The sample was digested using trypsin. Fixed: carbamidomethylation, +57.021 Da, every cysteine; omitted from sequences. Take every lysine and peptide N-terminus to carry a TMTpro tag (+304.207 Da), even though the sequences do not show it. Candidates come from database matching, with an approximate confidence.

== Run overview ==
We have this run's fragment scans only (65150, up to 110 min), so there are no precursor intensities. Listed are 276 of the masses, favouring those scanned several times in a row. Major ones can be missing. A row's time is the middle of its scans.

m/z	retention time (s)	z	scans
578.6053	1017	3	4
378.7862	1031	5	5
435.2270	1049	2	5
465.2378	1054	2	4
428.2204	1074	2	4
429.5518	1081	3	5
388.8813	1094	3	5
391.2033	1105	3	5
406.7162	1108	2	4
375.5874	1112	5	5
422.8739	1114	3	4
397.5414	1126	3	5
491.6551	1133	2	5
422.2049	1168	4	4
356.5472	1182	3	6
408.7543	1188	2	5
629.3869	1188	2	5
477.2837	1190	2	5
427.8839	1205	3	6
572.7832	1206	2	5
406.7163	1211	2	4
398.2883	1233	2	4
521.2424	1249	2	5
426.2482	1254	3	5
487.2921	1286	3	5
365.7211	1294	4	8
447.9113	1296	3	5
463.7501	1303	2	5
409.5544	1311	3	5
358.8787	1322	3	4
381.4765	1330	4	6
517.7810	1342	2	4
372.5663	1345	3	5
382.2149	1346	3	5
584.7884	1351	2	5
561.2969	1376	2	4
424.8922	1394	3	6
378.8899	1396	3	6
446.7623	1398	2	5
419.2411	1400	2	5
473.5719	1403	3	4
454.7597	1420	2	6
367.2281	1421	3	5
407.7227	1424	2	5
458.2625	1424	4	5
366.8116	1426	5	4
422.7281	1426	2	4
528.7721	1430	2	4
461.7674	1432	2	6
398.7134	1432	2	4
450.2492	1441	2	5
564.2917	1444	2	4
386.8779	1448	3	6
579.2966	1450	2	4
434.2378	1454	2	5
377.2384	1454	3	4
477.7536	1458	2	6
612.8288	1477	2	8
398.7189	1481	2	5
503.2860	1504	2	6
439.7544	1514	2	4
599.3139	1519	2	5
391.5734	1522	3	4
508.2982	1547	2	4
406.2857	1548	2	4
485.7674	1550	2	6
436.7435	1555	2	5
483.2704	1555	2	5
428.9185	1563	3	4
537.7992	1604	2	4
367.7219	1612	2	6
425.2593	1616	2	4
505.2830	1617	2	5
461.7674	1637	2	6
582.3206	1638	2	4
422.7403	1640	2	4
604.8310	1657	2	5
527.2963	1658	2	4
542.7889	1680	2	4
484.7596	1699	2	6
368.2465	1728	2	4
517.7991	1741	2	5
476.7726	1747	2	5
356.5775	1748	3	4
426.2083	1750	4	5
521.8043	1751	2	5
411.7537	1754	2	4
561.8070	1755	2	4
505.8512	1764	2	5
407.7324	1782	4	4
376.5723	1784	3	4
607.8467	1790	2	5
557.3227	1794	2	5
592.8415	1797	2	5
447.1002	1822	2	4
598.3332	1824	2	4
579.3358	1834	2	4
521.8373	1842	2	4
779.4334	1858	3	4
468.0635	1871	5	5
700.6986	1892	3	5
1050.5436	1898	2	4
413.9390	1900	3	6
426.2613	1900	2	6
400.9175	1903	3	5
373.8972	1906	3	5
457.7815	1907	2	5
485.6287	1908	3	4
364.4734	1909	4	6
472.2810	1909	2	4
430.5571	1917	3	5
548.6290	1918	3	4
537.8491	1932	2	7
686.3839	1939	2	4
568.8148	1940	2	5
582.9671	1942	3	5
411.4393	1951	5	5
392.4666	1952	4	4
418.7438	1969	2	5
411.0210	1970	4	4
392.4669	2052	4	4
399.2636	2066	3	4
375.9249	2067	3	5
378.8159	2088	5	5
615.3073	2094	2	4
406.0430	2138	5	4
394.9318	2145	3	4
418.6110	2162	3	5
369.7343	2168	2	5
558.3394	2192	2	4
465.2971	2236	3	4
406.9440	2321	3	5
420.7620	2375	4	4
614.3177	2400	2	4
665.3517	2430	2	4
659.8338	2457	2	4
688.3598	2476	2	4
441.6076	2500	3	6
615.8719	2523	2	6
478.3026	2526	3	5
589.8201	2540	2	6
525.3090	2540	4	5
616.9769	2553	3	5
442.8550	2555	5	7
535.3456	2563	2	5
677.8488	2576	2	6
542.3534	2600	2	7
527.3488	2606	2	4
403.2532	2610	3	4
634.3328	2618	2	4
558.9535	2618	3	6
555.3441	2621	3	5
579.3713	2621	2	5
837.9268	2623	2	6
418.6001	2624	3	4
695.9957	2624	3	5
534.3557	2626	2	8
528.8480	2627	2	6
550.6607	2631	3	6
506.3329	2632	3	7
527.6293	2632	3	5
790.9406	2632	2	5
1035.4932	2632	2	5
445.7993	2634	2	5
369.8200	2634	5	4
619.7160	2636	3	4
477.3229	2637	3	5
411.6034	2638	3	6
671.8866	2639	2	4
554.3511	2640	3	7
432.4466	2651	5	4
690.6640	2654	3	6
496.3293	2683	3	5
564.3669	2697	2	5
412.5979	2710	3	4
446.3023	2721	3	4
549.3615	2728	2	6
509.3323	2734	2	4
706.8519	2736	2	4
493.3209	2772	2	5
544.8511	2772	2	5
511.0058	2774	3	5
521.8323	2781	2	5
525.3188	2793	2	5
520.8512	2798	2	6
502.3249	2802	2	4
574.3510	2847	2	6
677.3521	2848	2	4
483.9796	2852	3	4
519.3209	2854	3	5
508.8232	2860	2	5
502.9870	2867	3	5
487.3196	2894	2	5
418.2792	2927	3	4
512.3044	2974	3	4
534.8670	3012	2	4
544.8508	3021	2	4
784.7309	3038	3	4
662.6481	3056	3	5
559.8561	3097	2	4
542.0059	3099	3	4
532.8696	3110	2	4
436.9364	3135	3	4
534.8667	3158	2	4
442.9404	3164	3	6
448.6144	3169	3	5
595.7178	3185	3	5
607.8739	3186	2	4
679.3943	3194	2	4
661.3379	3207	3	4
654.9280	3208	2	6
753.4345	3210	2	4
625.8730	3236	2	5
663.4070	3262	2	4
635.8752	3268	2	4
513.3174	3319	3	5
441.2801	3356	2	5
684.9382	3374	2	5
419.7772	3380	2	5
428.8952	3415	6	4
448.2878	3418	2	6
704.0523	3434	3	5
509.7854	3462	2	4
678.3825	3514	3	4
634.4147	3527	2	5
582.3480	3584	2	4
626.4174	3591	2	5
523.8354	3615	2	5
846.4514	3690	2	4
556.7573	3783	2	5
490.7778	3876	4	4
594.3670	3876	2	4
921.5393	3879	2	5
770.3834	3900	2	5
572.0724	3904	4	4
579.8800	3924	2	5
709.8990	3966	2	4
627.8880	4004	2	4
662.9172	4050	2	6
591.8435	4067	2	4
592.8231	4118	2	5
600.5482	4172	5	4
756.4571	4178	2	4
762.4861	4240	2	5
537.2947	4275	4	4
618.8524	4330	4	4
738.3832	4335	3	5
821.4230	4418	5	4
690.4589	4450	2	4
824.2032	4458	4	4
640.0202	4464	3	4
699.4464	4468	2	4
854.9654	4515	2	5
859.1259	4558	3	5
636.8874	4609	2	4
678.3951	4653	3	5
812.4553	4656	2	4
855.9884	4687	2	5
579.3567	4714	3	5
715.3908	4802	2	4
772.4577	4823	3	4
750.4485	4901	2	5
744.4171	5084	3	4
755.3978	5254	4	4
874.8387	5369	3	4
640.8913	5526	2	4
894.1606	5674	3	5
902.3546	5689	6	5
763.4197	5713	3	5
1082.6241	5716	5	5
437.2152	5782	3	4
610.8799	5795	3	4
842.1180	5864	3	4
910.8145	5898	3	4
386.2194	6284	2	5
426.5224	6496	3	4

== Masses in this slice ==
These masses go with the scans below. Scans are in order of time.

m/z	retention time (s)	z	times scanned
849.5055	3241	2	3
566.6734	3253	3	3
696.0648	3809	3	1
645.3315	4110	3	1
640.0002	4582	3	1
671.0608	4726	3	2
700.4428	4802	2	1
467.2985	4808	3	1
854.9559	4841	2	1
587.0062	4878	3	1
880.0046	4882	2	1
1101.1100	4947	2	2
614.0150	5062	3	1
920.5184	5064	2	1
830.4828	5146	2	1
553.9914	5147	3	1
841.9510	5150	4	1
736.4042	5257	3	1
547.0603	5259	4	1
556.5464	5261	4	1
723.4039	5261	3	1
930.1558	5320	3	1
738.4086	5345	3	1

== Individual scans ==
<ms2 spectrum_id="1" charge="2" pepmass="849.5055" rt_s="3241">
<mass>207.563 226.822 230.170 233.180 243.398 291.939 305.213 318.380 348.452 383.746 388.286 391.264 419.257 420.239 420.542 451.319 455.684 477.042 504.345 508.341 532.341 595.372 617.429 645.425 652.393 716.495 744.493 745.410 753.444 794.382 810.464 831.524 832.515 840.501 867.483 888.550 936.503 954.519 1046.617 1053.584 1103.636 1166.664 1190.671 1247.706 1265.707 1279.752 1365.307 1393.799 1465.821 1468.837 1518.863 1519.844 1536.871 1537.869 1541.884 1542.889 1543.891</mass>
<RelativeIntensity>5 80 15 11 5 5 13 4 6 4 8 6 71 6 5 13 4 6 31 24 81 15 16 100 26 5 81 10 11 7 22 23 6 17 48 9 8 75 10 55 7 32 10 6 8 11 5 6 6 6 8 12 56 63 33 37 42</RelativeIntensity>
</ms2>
Candidates, best first:
1. NIIVSGGTGSGK [near certain]
Assigned peaks:
451.319	y1
508.341	y2
595.372	y3
652.393	y4
753.444	y5
810.464	y6
867.483	y7
954.519	y8
1053.584	y9
1166.664	y10
1279.752	y11
419.257	b1
532.341	b2
645.425	b3
744.493	b4
831.524	b5
888.550	b6
1046.617	b8
1103.636	b9
1190.671	b10
936.503	y8-18
391.264	a1
504.345	a2
617.429	a3
716.495	a4
840.501	p-18^2
305.213	intact tag

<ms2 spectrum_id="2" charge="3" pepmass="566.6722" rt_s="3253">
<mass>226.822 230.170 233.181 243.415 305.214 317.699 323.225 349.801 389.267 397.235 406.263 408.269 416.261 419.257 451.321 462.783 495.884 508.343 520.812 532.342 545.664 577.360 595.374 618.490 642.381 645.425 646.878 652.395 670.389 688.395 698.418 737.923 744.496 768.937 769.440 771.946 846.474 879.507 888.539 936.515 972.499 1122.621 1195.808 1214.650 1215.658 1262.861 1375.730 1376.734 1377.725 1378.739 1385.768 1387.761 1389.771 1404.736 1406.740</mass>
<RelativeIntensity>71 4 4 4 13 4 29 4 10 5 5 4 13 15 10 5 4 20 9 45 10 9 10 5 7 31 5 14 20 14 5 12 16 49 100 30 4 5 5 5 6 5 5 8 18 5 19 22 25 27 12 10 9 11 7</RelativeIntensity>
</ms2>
The same neutral mass as scan 1, at another charge and at about the same time. The peaks in common include that scan's b1, b2, b3, b4, y1, y2, y3 and y4.
Candidates, best first:
1. NIIVSGGTGSGK [near certain]
Assigned peaks:
451.321	y1
508.343	y2
595.374	y3
652.395	y4
419.257	b1
532.342	b2
645.425	b3
744.496	b4
577.360	y3-18
317.699	y4-18^2
936.515	y8-18
305.214	intact tag

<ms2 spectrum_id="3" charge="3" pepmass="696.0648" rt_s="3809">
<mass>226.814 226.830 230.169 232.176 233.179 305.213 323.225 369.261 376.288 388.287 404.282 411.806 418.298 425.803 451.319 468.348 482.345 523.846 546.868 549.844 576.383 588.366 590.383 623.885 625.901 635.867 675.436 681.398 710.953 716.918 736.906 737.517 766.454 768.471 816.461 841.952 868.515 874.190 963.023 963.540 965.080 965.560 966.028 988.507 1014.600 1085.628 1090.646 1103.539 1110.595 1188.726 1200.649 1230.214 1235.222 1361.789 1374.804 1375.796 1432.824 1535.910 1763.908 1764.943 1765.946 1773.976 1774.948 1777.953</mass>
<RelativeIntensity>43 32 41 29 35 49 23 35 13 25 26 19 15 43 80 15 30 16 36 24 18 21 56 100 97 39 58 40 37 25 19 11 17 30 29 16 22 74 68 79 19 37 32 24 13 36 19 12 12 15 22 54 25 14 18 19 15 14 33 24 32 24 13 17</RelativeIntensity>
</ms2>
Candidates, best first:
1. VFKDGDAMYK [very likely]
Assigned peaks:
451.319	y1
816.461	y4
988.507	y6
1103.539	y7
841.952	y9^2
404.282	b1
549.844	b4^2
635.867	b6^2
736.906	b8^2
376.288	a1
305.213	intact tag

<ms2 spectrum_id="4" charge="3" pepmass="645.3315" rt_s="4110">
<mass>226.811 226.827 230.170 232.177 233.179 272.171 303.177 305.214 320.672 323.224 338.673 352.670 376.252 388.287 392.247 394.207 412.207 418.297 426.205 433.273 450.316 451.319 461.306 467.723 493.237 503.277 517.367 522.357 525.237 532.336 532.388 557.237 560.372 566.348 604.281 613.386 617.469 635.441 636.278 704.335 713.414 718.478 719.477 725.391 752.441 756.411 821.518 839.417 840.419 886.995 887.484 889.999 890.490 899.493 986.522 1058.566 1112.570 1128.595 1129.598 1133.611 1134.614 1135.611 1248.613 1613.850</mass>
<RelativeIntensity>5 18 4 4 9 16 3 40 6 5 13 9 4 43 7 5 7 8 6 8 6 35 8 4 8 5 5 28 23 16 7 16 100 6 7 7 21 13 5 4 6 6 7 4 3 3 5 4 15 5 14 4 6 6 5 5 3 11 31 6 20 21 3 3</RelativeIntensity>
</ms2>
Candidates, best first:
1. M[Oxidation]DHFM[Oxidation]DWLAK [near certain]
Assigned peaks:
451.319	y1
522.357	y2
635.441	y3
821.518	y4
704.335	b3
352.670	b3^2
426.205	b4^2
557.237	b6^2
503.277	b2-64
305.214	intact tag

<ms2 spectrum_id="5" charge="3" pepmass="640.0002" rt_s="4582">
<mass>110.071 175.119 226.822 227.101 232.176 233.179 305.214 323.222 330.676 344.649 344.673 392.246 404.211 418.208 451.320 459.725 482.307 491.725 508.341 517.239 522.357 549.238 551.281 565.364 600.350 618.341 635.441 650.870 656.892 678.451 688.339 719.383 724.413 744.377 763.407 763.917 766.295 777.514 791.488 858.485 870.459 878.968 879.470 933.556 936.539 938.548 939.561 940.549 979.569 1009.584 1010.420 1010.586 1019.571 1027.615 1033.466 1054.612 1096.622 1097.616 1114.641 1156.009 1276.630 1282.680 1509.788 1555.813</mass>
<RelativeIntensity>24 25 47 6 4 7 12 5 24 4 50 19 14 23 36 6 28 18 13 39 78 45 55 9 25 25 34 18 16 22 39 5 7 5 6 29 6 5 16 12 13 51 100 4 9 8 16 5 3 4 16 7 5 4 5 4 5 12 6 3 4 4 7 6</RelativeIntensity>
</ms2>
Compared with scan 4, this peptide measures about 15.99 Da lighter. Recurring here: that scan's y1, y2 and y3. Moved by the same mass, divided by the ion's charge: that scan's b3 to 688.339, b3^2 to 344.673, b4^2 to 418.208, b6^2 to 549.238.
Candidates, best first:
1. MDHFM[Oxidation]DWLAK [near certain]
Assigned peaks:
451.320	y1
522.357	y2
635.441	y3
936.539	y5
551.281	b2
688.339	b3
344.673	b3^2
418.208	b4^2
491.725	b5^2
549.238	b6^2
1033.466	b6-64
110.071	immonium H
305.214	intact tag

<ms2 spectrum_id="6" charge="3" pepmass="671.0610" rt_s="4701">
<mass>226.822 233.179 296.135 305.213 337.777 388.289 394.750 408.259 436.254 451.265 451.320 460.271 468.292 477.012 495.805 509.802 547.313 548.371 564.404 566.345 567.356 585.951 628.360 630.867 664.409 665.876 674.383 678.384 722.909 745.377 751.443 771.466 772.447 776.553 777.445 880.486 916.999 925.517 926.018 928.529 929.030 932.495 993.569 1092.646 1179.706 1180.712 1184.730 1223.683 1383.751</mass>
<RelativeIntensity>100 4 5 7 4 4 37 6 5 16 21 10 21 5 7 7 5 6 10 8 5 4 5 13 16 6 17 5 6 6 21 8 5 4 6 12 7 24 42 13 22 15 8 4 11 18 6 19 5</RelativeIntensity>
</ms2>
Candidates, best first:
1. IRVDMVLESPVPPVR [near certain]
Assigned peaks:
468.292	y4
567.356	y5
664.409	y6
751.443	y7
880.486	y8
993.569	y9
1092.646	y10
1223.683	y11
394.750	b4^2
460.271	b5^2
509.802	b6^2
566.345	b7^2
630.867	b8^2
674.383	b9^2
722.909	b10^2
772.447	b11^2
451.265	y4-17
771.466	b4-17
665.876	b9-17^2
305.213	intact tag

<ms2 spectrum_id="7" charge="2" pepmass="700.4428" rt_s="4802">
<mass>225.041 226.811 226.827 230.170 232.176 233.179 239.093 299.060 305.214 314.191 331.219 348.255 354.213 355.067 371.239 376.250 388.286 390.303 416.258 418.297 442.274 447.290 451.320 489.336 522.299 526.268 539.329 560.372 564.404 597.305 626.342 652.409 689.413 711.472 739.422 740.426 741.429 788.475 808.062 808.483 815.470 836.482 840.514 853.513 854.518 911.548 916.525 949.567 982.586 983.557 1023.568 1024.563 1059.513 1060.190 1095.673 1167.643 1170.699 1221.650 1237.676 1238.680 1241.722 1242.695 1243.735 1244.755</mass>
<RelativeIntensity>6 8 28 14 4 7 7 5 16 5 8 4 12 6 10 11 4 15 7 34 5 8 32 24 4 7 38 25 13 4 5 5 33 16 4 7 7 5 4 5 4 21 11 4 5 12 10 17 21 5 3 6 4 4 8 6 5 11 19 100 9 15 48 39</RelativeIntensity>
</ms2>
Candidates, best first:
1. LAAEFLK [near certain]
Assigned peaks:
451.320	y1
564.404	y2
711.472	y3
840.514	y4
911.548	y5
982.586	y6
418.297	b1
489.336	b2
560.372	b3
689.413	b4
836.482	b5
949.567	b6
390.303	a1
808.483	a5
305.214	intact tag

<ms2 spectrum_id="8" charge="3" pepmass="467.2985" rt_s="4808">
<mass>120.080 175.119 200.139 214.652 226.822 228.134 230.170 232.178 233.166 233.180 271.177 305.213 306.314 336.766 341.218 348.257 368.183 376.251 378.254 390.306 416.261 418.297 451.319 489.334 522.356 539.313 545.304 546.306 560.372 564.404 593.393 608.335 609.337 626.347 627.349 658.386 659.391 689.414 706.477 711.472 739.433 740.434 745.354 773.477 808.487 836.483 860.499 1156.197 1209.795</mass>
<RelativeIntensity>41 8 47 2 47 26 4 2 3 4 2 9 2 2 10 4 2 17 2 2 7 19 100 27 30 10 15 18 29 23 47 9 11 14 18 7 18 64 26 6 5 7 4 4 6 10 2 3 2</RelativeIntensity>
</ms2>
Same neutral mass as scan 7, in a different charge state and at about the same time. The peaks in common include scan 7's b1, b2, b3, b4, b5, y1, y2 and y3.
Candidates, best first:
1. LAAEFLK [near certain]
Assigned peaks:
451.319	y1
564.404	y2
711.472	y3
418.297	b1
489.334	b2
560.372	b3
689.414	b4
836.483	b5
390.306	a1
808.487	a5
120.080	immonium F
305.213	intact tag
Probably co-isolated: AYSLLEQLR (3+, m/z 466.28): y1 175.119, y3 416.261, b2 539.313, y4 545.304, b3 626.347, y5 658.386, b4 739.433

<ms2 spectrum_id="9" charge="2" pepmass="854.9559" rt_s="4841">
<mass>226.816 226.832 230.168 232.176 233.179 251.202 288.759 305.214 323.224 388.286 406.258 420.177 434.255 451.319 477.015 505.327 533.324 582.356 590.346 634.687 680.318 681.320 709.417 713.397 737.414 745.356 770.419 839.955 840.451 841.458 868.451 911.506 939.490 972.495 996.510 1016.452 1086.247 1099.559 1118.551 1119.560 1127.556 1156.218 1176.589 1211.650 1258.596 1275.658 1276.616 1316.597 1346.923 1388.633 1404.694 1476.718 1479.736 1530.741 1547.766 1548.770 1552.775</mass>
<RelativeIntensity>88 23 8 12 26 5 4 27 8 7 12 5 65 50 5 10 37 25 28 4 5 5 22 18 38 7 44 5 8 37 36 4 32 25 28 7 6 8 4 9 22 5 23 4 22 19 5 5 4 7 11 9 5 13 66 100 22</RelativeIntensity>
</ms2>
Candidates, best first:
1. EVGFMAGMMK [near certain]
Assigned peaks:
451.319	y1
582.356	y2
713.397	y3
770.419	y4
841.458	y5
972.495	y6
1119.560	y7
1176.589	y8
1275.658	y9
434.255	b1
533.324	b2
590.346	b3
737.414	b4
868.451	b5
939.490	b6
996.510	b7
1127.556	b8
1258.596	b9
406.258	a1
505.327	a2
709.417	a4
1099.559	a8
305.214	intact tag

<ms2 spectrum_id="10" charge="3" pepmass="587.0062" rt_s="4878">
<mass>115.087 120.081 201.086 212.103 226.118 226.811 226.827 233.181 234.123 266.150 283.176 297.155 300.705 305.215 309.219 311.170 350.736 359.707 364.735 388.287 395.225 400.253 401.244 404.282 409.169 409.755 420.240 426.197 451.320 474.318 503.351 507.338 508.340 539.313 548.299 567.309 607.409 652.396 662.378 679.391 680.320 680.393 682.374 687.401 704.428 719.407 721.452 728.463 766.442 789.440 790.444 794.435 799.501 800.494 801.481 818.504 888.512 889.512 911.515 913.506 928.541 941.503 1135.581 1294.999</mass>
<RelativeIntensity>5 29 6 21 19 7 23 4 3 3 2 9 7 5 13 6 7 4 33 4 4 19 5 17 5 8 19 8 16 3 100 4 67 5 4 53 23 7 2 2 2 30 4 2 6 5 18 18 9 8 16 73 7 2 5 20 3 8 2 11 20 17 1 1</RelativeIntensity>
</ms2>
Candidates, best first:
1. DFINFPNVGK [near certain]
Assigned peaks:
451.320	y1
508.340	y2
607.409	y3
721.452	y4
818.504	y5
409.755	y5^2
420.240	b1
567.309	b2
680.393	b3
794.435	b4
941.503	b5
704.428	y4-17
801.481	y5-17
401.244	y5-17^2
662.378	b3-18
1135.581	b7-17
539.313	a2
652.396	a3
766.442	a4
913.506	a5
212.103	int PN
311.170	int PNV
120.081	immonium F
305.215	intact tag

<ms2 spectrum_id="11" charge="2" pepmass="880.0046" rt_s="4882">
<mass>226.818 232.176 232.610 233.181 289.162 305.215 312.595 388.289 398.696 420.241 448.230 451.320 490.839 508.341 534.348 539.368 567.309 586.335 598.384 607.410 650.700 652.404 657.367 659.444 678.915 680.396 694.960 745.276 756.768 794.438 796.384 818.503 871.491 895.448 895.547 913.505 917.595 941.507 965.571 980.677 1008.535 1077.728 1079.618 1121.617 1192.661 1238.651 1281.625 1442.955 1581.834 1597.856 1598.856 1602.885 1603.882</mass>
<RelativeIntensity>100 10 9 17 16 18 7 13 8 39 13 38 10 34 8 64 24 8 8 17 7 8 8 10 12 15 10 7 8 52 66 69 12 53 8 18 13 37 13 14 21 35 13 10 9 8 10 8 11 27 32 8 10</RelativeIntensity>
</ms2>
The same neutral mass as scan 10, in a different charge state and at about the same time. Recurring here: that scan's b2, b3, b4, b5, y1, y2, y3 and y5.
Candidates, best first:
1. DFINFPNVGK [near certain]
Assigned peaks:
451.320	y1
508.341	y2
607.410	y3
818.503	y5
965.571	y6
1079.618	y7
420.241	b1
567.309	b2
680.396	b3
794.438	b4
941.507	b5
652.404	a3
913.505	a5
871.491	p-17^2
305.215	intact tag
Probably co-isolated: SGTMDVILAGGTENMSQMPTLPPKK (4+, m/z 879.73): b5 796.384, b6 895.448, y3 980.677, b7 1008.535, y4 1077.728, b8 1121.617, b9 1192.661

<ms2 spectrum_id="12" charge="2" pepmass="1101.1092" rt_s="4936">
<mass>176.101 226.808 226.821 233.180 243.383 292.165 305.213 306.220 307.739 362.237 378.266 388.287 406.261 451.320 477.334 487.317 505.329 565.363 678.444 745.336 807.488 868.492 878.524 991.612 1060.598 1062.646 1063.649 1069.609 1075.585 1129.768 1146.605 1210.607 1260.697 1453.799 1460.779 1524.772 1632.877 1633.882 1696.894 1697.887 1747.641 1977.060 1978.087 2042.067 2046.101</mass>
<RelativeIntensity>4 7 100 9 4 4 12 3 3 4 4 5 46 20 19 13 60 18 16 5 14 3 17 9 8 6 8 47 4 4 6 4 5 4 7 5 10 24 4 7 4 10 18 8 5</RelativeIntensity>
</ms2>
Candidates, best first:
1. TVPM[Oxidation]FNEALAELNK [near certain]
Assigned peaks:
451.320	y1
565.363	y2
678.444	y3
807.488	y4
878.524	y5
991.612	y6
1062.646	y7
1696.894	y12
406.261	b1
505.329	b2
1210.607	b8
487.317	b2-18
1146.605	b8-64
378.266	a1
477.334	a2
305.213	intact tag
1063.649	y7 isotope
1697.887	y12 isotope

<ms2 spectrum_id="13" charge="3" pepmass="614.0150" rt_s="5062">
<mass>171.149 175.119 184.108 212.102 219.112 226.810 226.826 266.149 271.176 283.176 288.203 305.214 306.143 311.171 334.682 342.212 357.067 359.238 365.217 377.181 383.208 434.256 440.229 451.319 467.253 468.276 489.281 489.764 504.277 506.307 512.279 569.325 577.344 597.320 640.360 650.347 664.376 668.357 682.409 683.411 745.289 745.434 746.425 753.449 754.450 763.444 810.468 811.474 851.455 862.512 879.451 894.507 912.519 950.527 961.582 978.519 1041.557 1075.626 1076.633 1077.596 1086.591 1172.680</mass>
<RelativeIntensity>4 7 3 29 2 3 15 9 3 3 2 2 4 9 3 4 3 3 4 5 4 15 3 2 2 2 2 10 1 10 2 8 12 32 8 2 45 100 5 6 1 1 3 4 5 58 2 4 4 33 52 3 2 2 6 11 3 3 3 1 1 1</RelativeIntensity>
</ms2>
Candidates, best first:
1. EYAPNVVVSAFAIR [near certain]
Assigned peaks:
175.119	y1
288.203	y2
359.238	y3
506.307	y4
577.344	y5
664.376	y6
763.444	y7
862.512	y8
961.582	y9
1075.626	y10
1172.680	y11
434.256	b1
597.320	b2
668.357	b3
879.451	b5
978.519	b6
1077.596	b7
271.176	y2-17
342.212	y3-17
489.281	y4-17
745.434	y7-18
746.425	y7-17
650.347	b3-18
569.325	a2
640.360	a3
851.455	a5
950.527	a6
184.108	int PN-28
212.102	int PN
219.112	int AF
306.143	int SAF
311.171	int PNV
377.181	int SAFA
305.214	intact tag
1076.633	y10 isotope

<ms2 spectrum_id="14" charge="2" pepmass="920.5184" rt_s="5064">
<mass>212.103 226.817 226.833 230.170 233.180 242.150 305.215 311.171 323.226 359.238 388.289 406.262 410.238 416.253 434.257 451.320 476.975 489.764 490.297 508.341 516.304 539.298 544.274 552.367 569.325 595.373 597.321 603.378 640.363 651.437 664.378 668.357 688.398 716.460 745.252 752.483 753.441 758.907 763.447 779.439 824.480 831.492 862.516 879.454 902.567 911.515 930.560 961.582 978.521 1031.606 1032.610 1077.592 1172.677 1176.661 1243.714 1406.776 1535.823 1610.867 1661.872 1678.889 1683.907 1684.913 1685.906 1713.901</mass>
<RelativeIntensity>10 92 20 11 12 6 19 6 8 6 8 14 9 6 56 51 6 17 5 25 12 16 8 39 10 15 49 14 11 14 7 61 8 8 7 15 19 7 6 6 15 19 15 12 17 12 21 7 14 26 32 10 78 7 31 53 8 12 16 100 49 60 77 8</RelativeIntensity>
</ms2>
Same neutral mass as scan 13, at another charge and at about the same time. Shared peaks include that scan's b6, b7, y3, y6, y7, y8, y9 and y11.
Candidates, best first:
1. EYAPNVVVSAFAIR [near certain]
Assigned peaks:
359.238	y3
664.378	y6
763.447	y7
862.516	y8
961.582	y9
1172.677	y11
1243.714	y12
1406.776	y13
434.257	b1
597.321	b2
668.357	b3
879.454	b5
978.521	b6
1077.592	b7
1176.661	b8
1535.823	b12-17
406.262	a1
569.325	a2
640.363	a3
911.515	p-18^2
311.171	int PNV
410.238	int PNVV
305.215	intact tag

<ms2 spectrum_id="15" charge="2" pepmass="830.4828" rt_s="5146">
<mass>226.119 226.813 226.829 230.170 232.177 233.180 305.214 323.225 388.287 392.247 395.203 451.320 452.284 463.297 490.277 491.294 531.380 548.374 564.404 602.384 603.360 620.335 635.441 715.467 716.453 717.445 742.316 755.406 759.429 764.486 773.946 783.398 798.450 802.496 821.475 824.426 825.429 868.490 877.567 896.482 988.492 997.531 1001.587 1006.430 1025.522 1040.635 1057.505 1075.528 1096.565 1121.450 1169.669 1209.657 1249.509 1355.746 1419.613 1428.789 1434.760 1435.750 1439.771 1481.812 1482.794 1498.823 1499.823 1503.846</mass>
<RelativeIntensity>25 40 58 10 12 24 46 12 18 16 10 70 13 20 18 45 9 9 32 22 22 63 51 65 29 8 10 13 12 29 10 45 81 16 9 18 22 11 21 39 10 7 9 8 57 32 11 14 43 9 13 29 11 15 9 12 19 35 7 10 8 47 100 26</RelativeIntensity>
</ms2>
Candidates, best first:
1. WEYLEALK [near certain]
Assigned peaks:
451.320	y1
564.404	y2
635.441	y3
764.486	y4
877.567	y5
1040.635	y6
1169.669	y7
491.294	b1
620.335	b2
783.398	b3
896.482	b4
1025.522	b5
1096.565	b6
1209.657	b7
463.297	a1
755.406	a3
868.490	a4
997.531	a5
821.475	p-18^2
305.214	intact tag

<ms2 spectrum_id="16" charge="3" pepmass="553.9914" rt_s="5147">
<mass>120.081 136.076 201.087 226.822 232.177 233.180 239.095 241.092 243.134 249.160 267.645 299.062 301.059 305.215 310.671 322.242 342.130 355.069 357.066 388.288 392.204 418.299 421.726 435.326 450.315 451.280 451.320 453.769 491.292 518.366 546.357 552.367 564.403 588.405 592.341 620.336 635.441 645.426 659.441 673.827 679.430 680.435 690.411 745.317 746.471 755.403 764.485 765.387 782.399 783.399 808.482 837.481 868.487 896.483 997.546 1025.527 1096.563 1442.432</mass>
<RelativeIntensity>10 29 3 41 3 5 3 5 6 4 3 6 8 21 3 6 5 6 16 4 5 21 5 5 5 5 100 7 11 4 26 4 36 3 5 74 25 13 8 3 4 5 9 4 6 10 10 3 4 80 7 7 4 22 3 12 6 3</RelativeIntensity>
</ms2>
The same neutral mass as scan 15, at another charge and at about the same time. The peaks in common include scan 15's b3, b4, b5, b6, y1, y2, y3 and y4.
Candidates, best first:
1. WEYLEALK [near certain]
Assigned peaks:
451.320	y1
564.403	y2
635.441	y3
764.485	y4
491.292	b1
620.336	b2
783.399	b3
896.483	b4
1025.527	b5
1096.563	b6
746.471	y4-18
765.387	b3-18
592.341	a2
755.403	a3
868.487	a4
201.087	int EA
243.134	int LE
136.076	immonium Y
305.215	intact tag

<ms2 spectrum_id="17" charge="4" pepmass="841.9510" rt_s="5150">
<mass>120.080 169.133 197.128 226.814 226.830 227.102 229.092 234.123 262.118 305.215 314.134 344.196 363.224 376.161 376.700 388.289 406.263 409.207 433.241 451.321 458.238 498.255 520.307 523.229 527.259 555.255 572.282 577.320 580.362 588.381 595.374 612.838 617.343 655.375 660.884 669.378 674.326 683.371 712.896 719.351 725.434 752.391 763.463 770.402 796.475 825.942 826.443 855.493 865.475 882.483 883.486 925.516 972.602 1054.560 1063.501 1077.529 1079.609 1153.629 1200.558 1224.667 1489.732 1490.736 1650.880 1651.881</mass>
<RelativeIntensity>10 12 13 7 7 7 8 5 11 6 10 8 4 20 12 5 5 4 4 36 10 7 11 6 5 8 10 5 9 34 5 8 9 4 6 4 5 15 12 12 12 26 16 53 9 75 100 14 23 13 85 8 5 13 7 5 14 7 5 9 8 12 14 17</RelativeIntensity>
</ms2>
Candidates, best first:
1. TNYSIPVFNNFIPESIAVEEAHHK [near certain]
Assigned peaks:
451.321	y1
588.381	y2
725.434	y3
363.224	y3^2
796.475	y4
925.516	y5
1054.560	y6
1153.629	y7
577.320	y7^2
1224.667	y8
612.838	y8^2
669.378	y9^2
712.896	y10^2
1650.880	y12
825.942	y12^2
882.483	y13^2
406.263	b1
520.307	b2
683.371	b3
770.402	b4
883.486	b5
1079.609	b7
752.391	b4-18
865.475	b5-18
655.375	a3
855.493	a5
169.133	int PV-28
197.128	int PV
227.102	int PE
229.092	int NN
234.123	int FN-28
262.118	int FN
314.134	int PES
344.196	int PVF
376.161	int FNN
458.238	int PVFN
498.255	int PESIA
523.229	int FNNF
572.282	int PVFNN
719.351	int PVFNNF
120.080	immonium F
305.215	intact tag
826.443	y12^2 isotope
1651.881	y12 isotope

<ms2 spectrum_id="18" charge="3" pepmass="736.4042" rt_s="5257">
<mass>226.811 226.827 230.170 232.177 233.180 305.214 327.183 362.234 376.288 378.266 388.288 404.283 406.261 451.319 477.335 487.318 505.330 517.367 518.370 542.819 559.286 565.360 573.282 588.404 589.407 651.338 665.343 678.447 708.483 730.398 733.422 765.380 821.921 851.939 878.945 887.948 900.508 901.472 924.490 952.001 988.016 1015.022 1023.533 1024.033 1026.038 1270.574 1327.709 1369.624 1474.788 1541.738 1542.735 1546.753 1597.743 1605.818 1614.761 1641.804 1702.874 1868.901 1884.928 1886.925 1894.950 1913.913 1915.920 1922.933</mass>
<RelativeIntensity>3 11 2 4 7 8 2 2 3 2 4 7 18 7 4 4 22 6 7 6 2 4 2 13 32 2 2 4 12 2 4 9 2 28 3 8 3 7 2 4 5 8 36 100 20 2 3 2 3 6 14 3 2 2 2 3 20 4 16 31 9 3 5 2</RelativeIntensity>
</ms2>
Candidates, best first: no peptide assigned

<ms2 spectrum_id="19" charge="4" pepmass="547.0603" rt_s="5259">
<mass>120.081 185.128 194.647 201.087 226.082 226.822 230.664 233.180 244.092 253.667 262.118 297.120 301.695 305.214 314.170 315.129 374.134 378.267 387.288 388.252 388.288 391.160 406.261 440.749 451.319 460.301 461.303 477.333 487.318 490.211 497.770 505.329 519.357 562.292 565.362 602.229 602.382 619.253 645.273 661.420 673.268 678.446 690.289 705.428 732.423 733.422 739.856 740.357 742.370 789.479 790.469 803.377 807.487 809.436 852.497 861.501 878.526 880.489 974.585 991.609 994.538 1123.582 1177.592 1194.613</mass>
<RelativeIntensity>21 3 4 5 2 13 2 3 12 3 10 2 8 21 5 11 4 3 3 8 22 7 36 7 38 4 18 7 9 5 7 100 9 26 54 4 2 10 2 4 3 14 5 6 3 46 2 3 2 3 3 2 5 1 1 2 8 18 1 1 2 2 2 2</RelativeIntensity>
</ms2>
Compared with scan 12, this peptide measures about 15.99 Da lighter. Shared peaks include that scan's b1, b2, y1, y2, y3, y4, y5 and y6. Shifted by that mass: scan 12's b8 to 1194.613.
Candidates, best first:
1. TVPMFNEALAELNK [near certain]
Assigned peaks:
451.319	y1
565.362	y2
678.446	y3
807.487	y4
878.526	y5
991.609	y6
406.261	b1
505.329	b2
602.382	b3
733.422	b4
880.489	b5
994.538	b6
1123.582	b7
1194.613	b8
661.420	y3-17
789.479	y4-18
790.469	y4-17
861.501	y5-17
974.585	y6-17
487.318	b2-18
1177.592	b8-17
378.267	a1
477.333	a2
705.428	a4
852.497	a5
185.128	int AL
201.087	int EA
226.082	int NE-18
244.092	int NE
262.118	int FN
297.120	int NEA-18
314.170	int EAL
315.129	int NEA
391.160	int FNE
490.211	int PMFN
619.253	int PMFNE
690.289	int PMFNEA
120.081	immonium F
305.214	intact tag

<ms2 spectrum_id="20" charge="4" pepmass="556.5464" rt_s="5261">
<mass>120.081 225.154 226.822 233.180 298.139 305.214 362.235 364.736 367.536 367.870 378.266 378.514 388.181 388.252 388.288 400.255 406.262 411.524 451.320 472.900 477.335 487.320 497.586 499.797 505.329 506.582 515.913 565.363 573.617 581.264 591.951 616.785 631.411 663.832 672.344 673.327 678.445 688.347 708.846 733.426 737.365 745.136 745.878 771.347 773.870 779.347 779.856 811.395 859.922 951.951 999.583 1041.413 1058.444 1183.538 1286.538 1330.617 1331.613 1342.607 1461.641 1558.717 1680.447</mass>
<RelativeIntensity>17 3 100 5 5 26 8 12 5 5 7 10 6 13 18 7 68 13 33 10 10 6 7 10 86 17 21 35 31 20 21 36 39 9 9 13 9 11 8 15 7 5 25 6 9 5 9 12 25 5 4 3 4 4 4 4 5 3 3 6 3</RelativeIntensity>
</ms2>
Against scan 19, this peptide measures about 37.94 Da heavier. Recurring here: that scan's b1, b2, b4, y1, y2 and y3.
Candidates, best first:
1. TVPMFNEALAELNK, carrying a calcium ion in place of two protons (+37.947 Da) at an undetermined site [very likely]
Assigned peaks:
451.320	y1
565.363	y2
678.445	y3
672.344	y9^2
745.878	y10^2
811.395	y11^2
859.922	y12^2
406.262	b1
505.329	b2
733.426	b4
663.832	y9-17^2
737.365	y10-17^2
487.320	b2-18
378.266	a1
477.335	a2
120.081	immonium F
305.214	intact tag

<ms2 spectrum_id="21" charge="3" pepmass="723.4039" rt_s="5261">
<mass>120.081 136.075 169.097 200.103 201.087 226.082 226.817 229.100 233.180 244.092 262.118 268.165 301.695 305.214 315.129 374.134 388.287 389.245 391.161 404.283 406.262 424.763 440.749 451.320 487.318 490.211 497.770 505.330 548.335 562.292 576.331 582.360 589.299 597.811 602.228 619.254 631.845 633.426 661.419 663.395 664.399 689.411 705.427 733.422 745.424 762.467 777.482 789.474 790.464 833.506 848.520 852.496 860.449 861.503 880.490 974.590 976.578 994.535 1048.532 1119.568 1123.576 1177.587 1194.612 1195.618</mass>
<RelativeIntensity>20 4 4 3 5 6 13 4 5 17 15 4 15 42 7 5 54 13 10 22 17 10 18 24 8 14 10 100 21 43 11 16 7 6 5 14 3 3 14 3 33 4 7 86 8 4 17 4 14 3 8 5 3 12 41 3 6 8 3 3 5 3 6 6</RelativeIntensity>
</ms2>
Against scan 19, the neutral mass is about 17.02 Da lighter. The peaks in common include scan 19's b1, b2, b4, b5, b6, b7, b8 and y1. Shifted by that mass: that scan's y2 to 548.335, y3 to 661.419, y4 to 790.464, y5 to 861.503, y6 to 974.590.
Candidates, best first:
1. TVPMFNEALAELN[Ammonia-loss]K [likely]
Assigned peaks:
451.320	y1
548.335	y2
661.419	y3
790.464	y4
861.503	y5
974.590	y6
406.262	b1
505.330	b2
733.422	b4
880.490	b5
994.535	b6
1123.576	b7
1194.612	b8
487.318	b2-18
1177.587	b8-17
705.427	a4
852.496	a5
201.087	int EA
226.082	int NE-18
229.100	int PM
244.092	int NE
262.118	int FN
315.129	int NEA
391.161	int FNE
490.211	int PMFN
619.254	int PMFNE
120.081	immonium F
305.214	intact tag
1195.618	b8 isotope

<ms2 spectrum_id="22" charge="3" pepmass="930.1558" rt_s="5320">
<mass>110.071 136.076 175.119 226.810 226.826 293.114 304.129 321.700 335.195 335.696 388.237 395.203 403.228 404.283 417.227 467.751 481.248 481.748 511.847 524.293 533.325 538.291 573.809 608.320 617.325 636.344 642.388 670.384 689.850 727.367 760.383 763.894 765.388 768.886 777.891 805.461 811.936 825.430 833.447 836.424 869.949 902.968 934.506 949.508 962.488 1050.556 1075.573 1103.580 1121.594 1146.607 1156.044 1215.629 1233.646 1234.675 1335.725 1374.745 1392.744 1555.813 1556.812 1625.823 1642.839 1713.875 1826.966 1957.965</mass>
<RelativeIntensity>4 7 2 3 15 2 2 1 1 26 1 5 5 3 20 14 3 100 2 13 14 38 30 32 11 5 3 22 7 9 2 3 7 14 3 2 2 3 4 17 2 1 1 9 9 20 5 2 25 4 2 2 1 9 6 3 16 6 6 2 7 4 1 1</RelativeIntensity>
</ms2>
Candidates, best first:
1. VEHYEIASYGTLATLAEQLGYR [near certain]
Assigned peaks:
175.119	y1
395.203	y3
636.344	y5
765.388	y6
836.424	y7
949.508	y8
1050.556	y9
1121.594	y10
1234.675	y11
1335.725	y12
1392.744	y13
1555.813	y14
1642.839	y15
1713.875	y16
1826.966	y17
404.283	b1
533.325	b2
670.384	b3
335.696	b3^2
833.447	b4
417.227	b4^2
962.488	b5
481.748	b5^2
1075.573	b6
538.291	b6^2
1146.607	b7
573.809	b7^2
1233.646	b8
617.325	b8^2
727.367	b10^2
777.891	b11^2
869.949	b13^2
1103.580	y10-18
1374.745	y13-18
1625.823	y15-17
1215.629	b8-18
608.320	b8-18^2
689.850	b9-18^2
768.886	b11-18^2
825.430	b12-18^2
642.388	a3
293.114	int YE
110.071	immonium H
136.076	immonium Y
1556.812	y14 isotope

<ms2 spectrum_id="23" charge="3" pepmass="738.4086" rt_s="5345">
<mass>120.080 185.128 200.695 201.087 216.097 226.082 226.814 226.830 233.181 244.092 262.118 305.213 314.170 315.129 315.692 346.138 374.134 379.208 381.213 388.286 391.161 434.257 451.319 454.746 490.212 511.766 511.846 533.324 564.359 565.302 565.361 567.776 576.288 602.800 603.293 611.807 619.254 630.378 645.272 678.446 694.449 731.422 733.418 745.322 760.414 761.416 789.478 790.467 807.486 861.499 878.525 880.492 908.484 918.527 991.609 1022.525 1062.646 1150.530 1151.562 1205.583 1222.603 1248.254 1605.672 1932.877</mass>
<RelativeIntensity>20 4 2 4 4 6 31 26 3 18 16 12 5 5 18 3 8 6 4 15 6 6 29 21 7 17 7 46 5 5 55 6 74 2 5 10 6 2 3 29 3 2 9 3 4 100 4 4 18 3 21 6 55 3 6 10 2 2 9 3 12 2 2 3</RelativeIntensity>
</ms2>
Against scan 19, the neutral mass is about 27.99 Da heavier. Shared peaks include scan 19's y1, y2, y3, y4, y5 and y6. Shifted by that mass: that scan's b1 to 434.257, b2 to 533.324, b3 to 630.378, b4 to 761.416, b5 to 908.484.
Candidates, best first:
1. T[Formyl]VPMFNEALAELNK [very likely]
Assigned peaks:
451.319	y1
565.361	y2
678.446	y3
807.486	y4
878.525	y5
991.609	y6
1062.646	y7
434.257	b1
533.324	b2
630.378	b3
761.416	b4
908.484	b5
1022.525	b6
1151.562	b7
1222.603	b8
789.478	y4-18
790.467	y4-17
861.499	y5-17
1205.583	b8-17
733.418	a4
880.492	a5
185.128	int AL
201.087	int EA
216.097	int NE-28
226.082	int NE-18
244.092	int NE
262.118	int FN
314.170	int EAL
315.129	int NEA
391.161	int FNE
490.212	int PMFN
619.254	int PMFNE
120.080	immonium F
305.213	intact tag

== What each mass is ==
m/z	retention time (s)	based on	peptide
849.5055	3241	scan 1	NIIVSGGTGSGK
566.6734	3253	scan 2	NIIVSGGTGSGK
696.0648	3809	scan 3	VFKDGDAMYK
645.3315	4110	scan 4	M[Oxidation]DHFM[Oxidation]DWLAK
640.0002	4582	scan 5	MDHFM[Oxidation]DWLAK
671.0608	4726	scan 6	IRVDMVLESPVPPVR
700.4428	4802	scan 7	LAAEFLK
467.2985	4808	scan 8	LAAEFLK
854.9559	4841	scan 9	EVGFMAGMMK
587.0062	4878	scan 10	DFINFPNVGK
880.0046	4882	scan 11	DFINFPNVGK
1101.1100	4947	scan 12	TVPM[Oxidation]FNEALAELNK
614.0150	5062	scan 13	EYAPNVVVSAFAIR
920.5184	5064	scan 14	EYAPNVVVSAFAIR
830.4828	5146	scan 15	WEYLEALK
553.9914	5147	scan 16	WEYLEALK
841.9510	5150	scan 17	TNYSIPVFNNFIPESIAVEEAHHK
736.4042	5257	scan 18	no label
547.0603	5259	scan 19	TVPMFNEALAELNK
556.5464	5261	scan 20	TVPMFNEALAELNK + a calcium ion in place of two protons (+37.947 Da) (site open)
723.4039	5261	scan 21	TVPMFNEALAELN[Ammonia-loss]K (uncertain)
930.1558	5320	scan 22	VEHYEIASYGTLATLAEQLGYR
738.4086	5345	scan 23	T[Formyl]VPMFNEALAELNK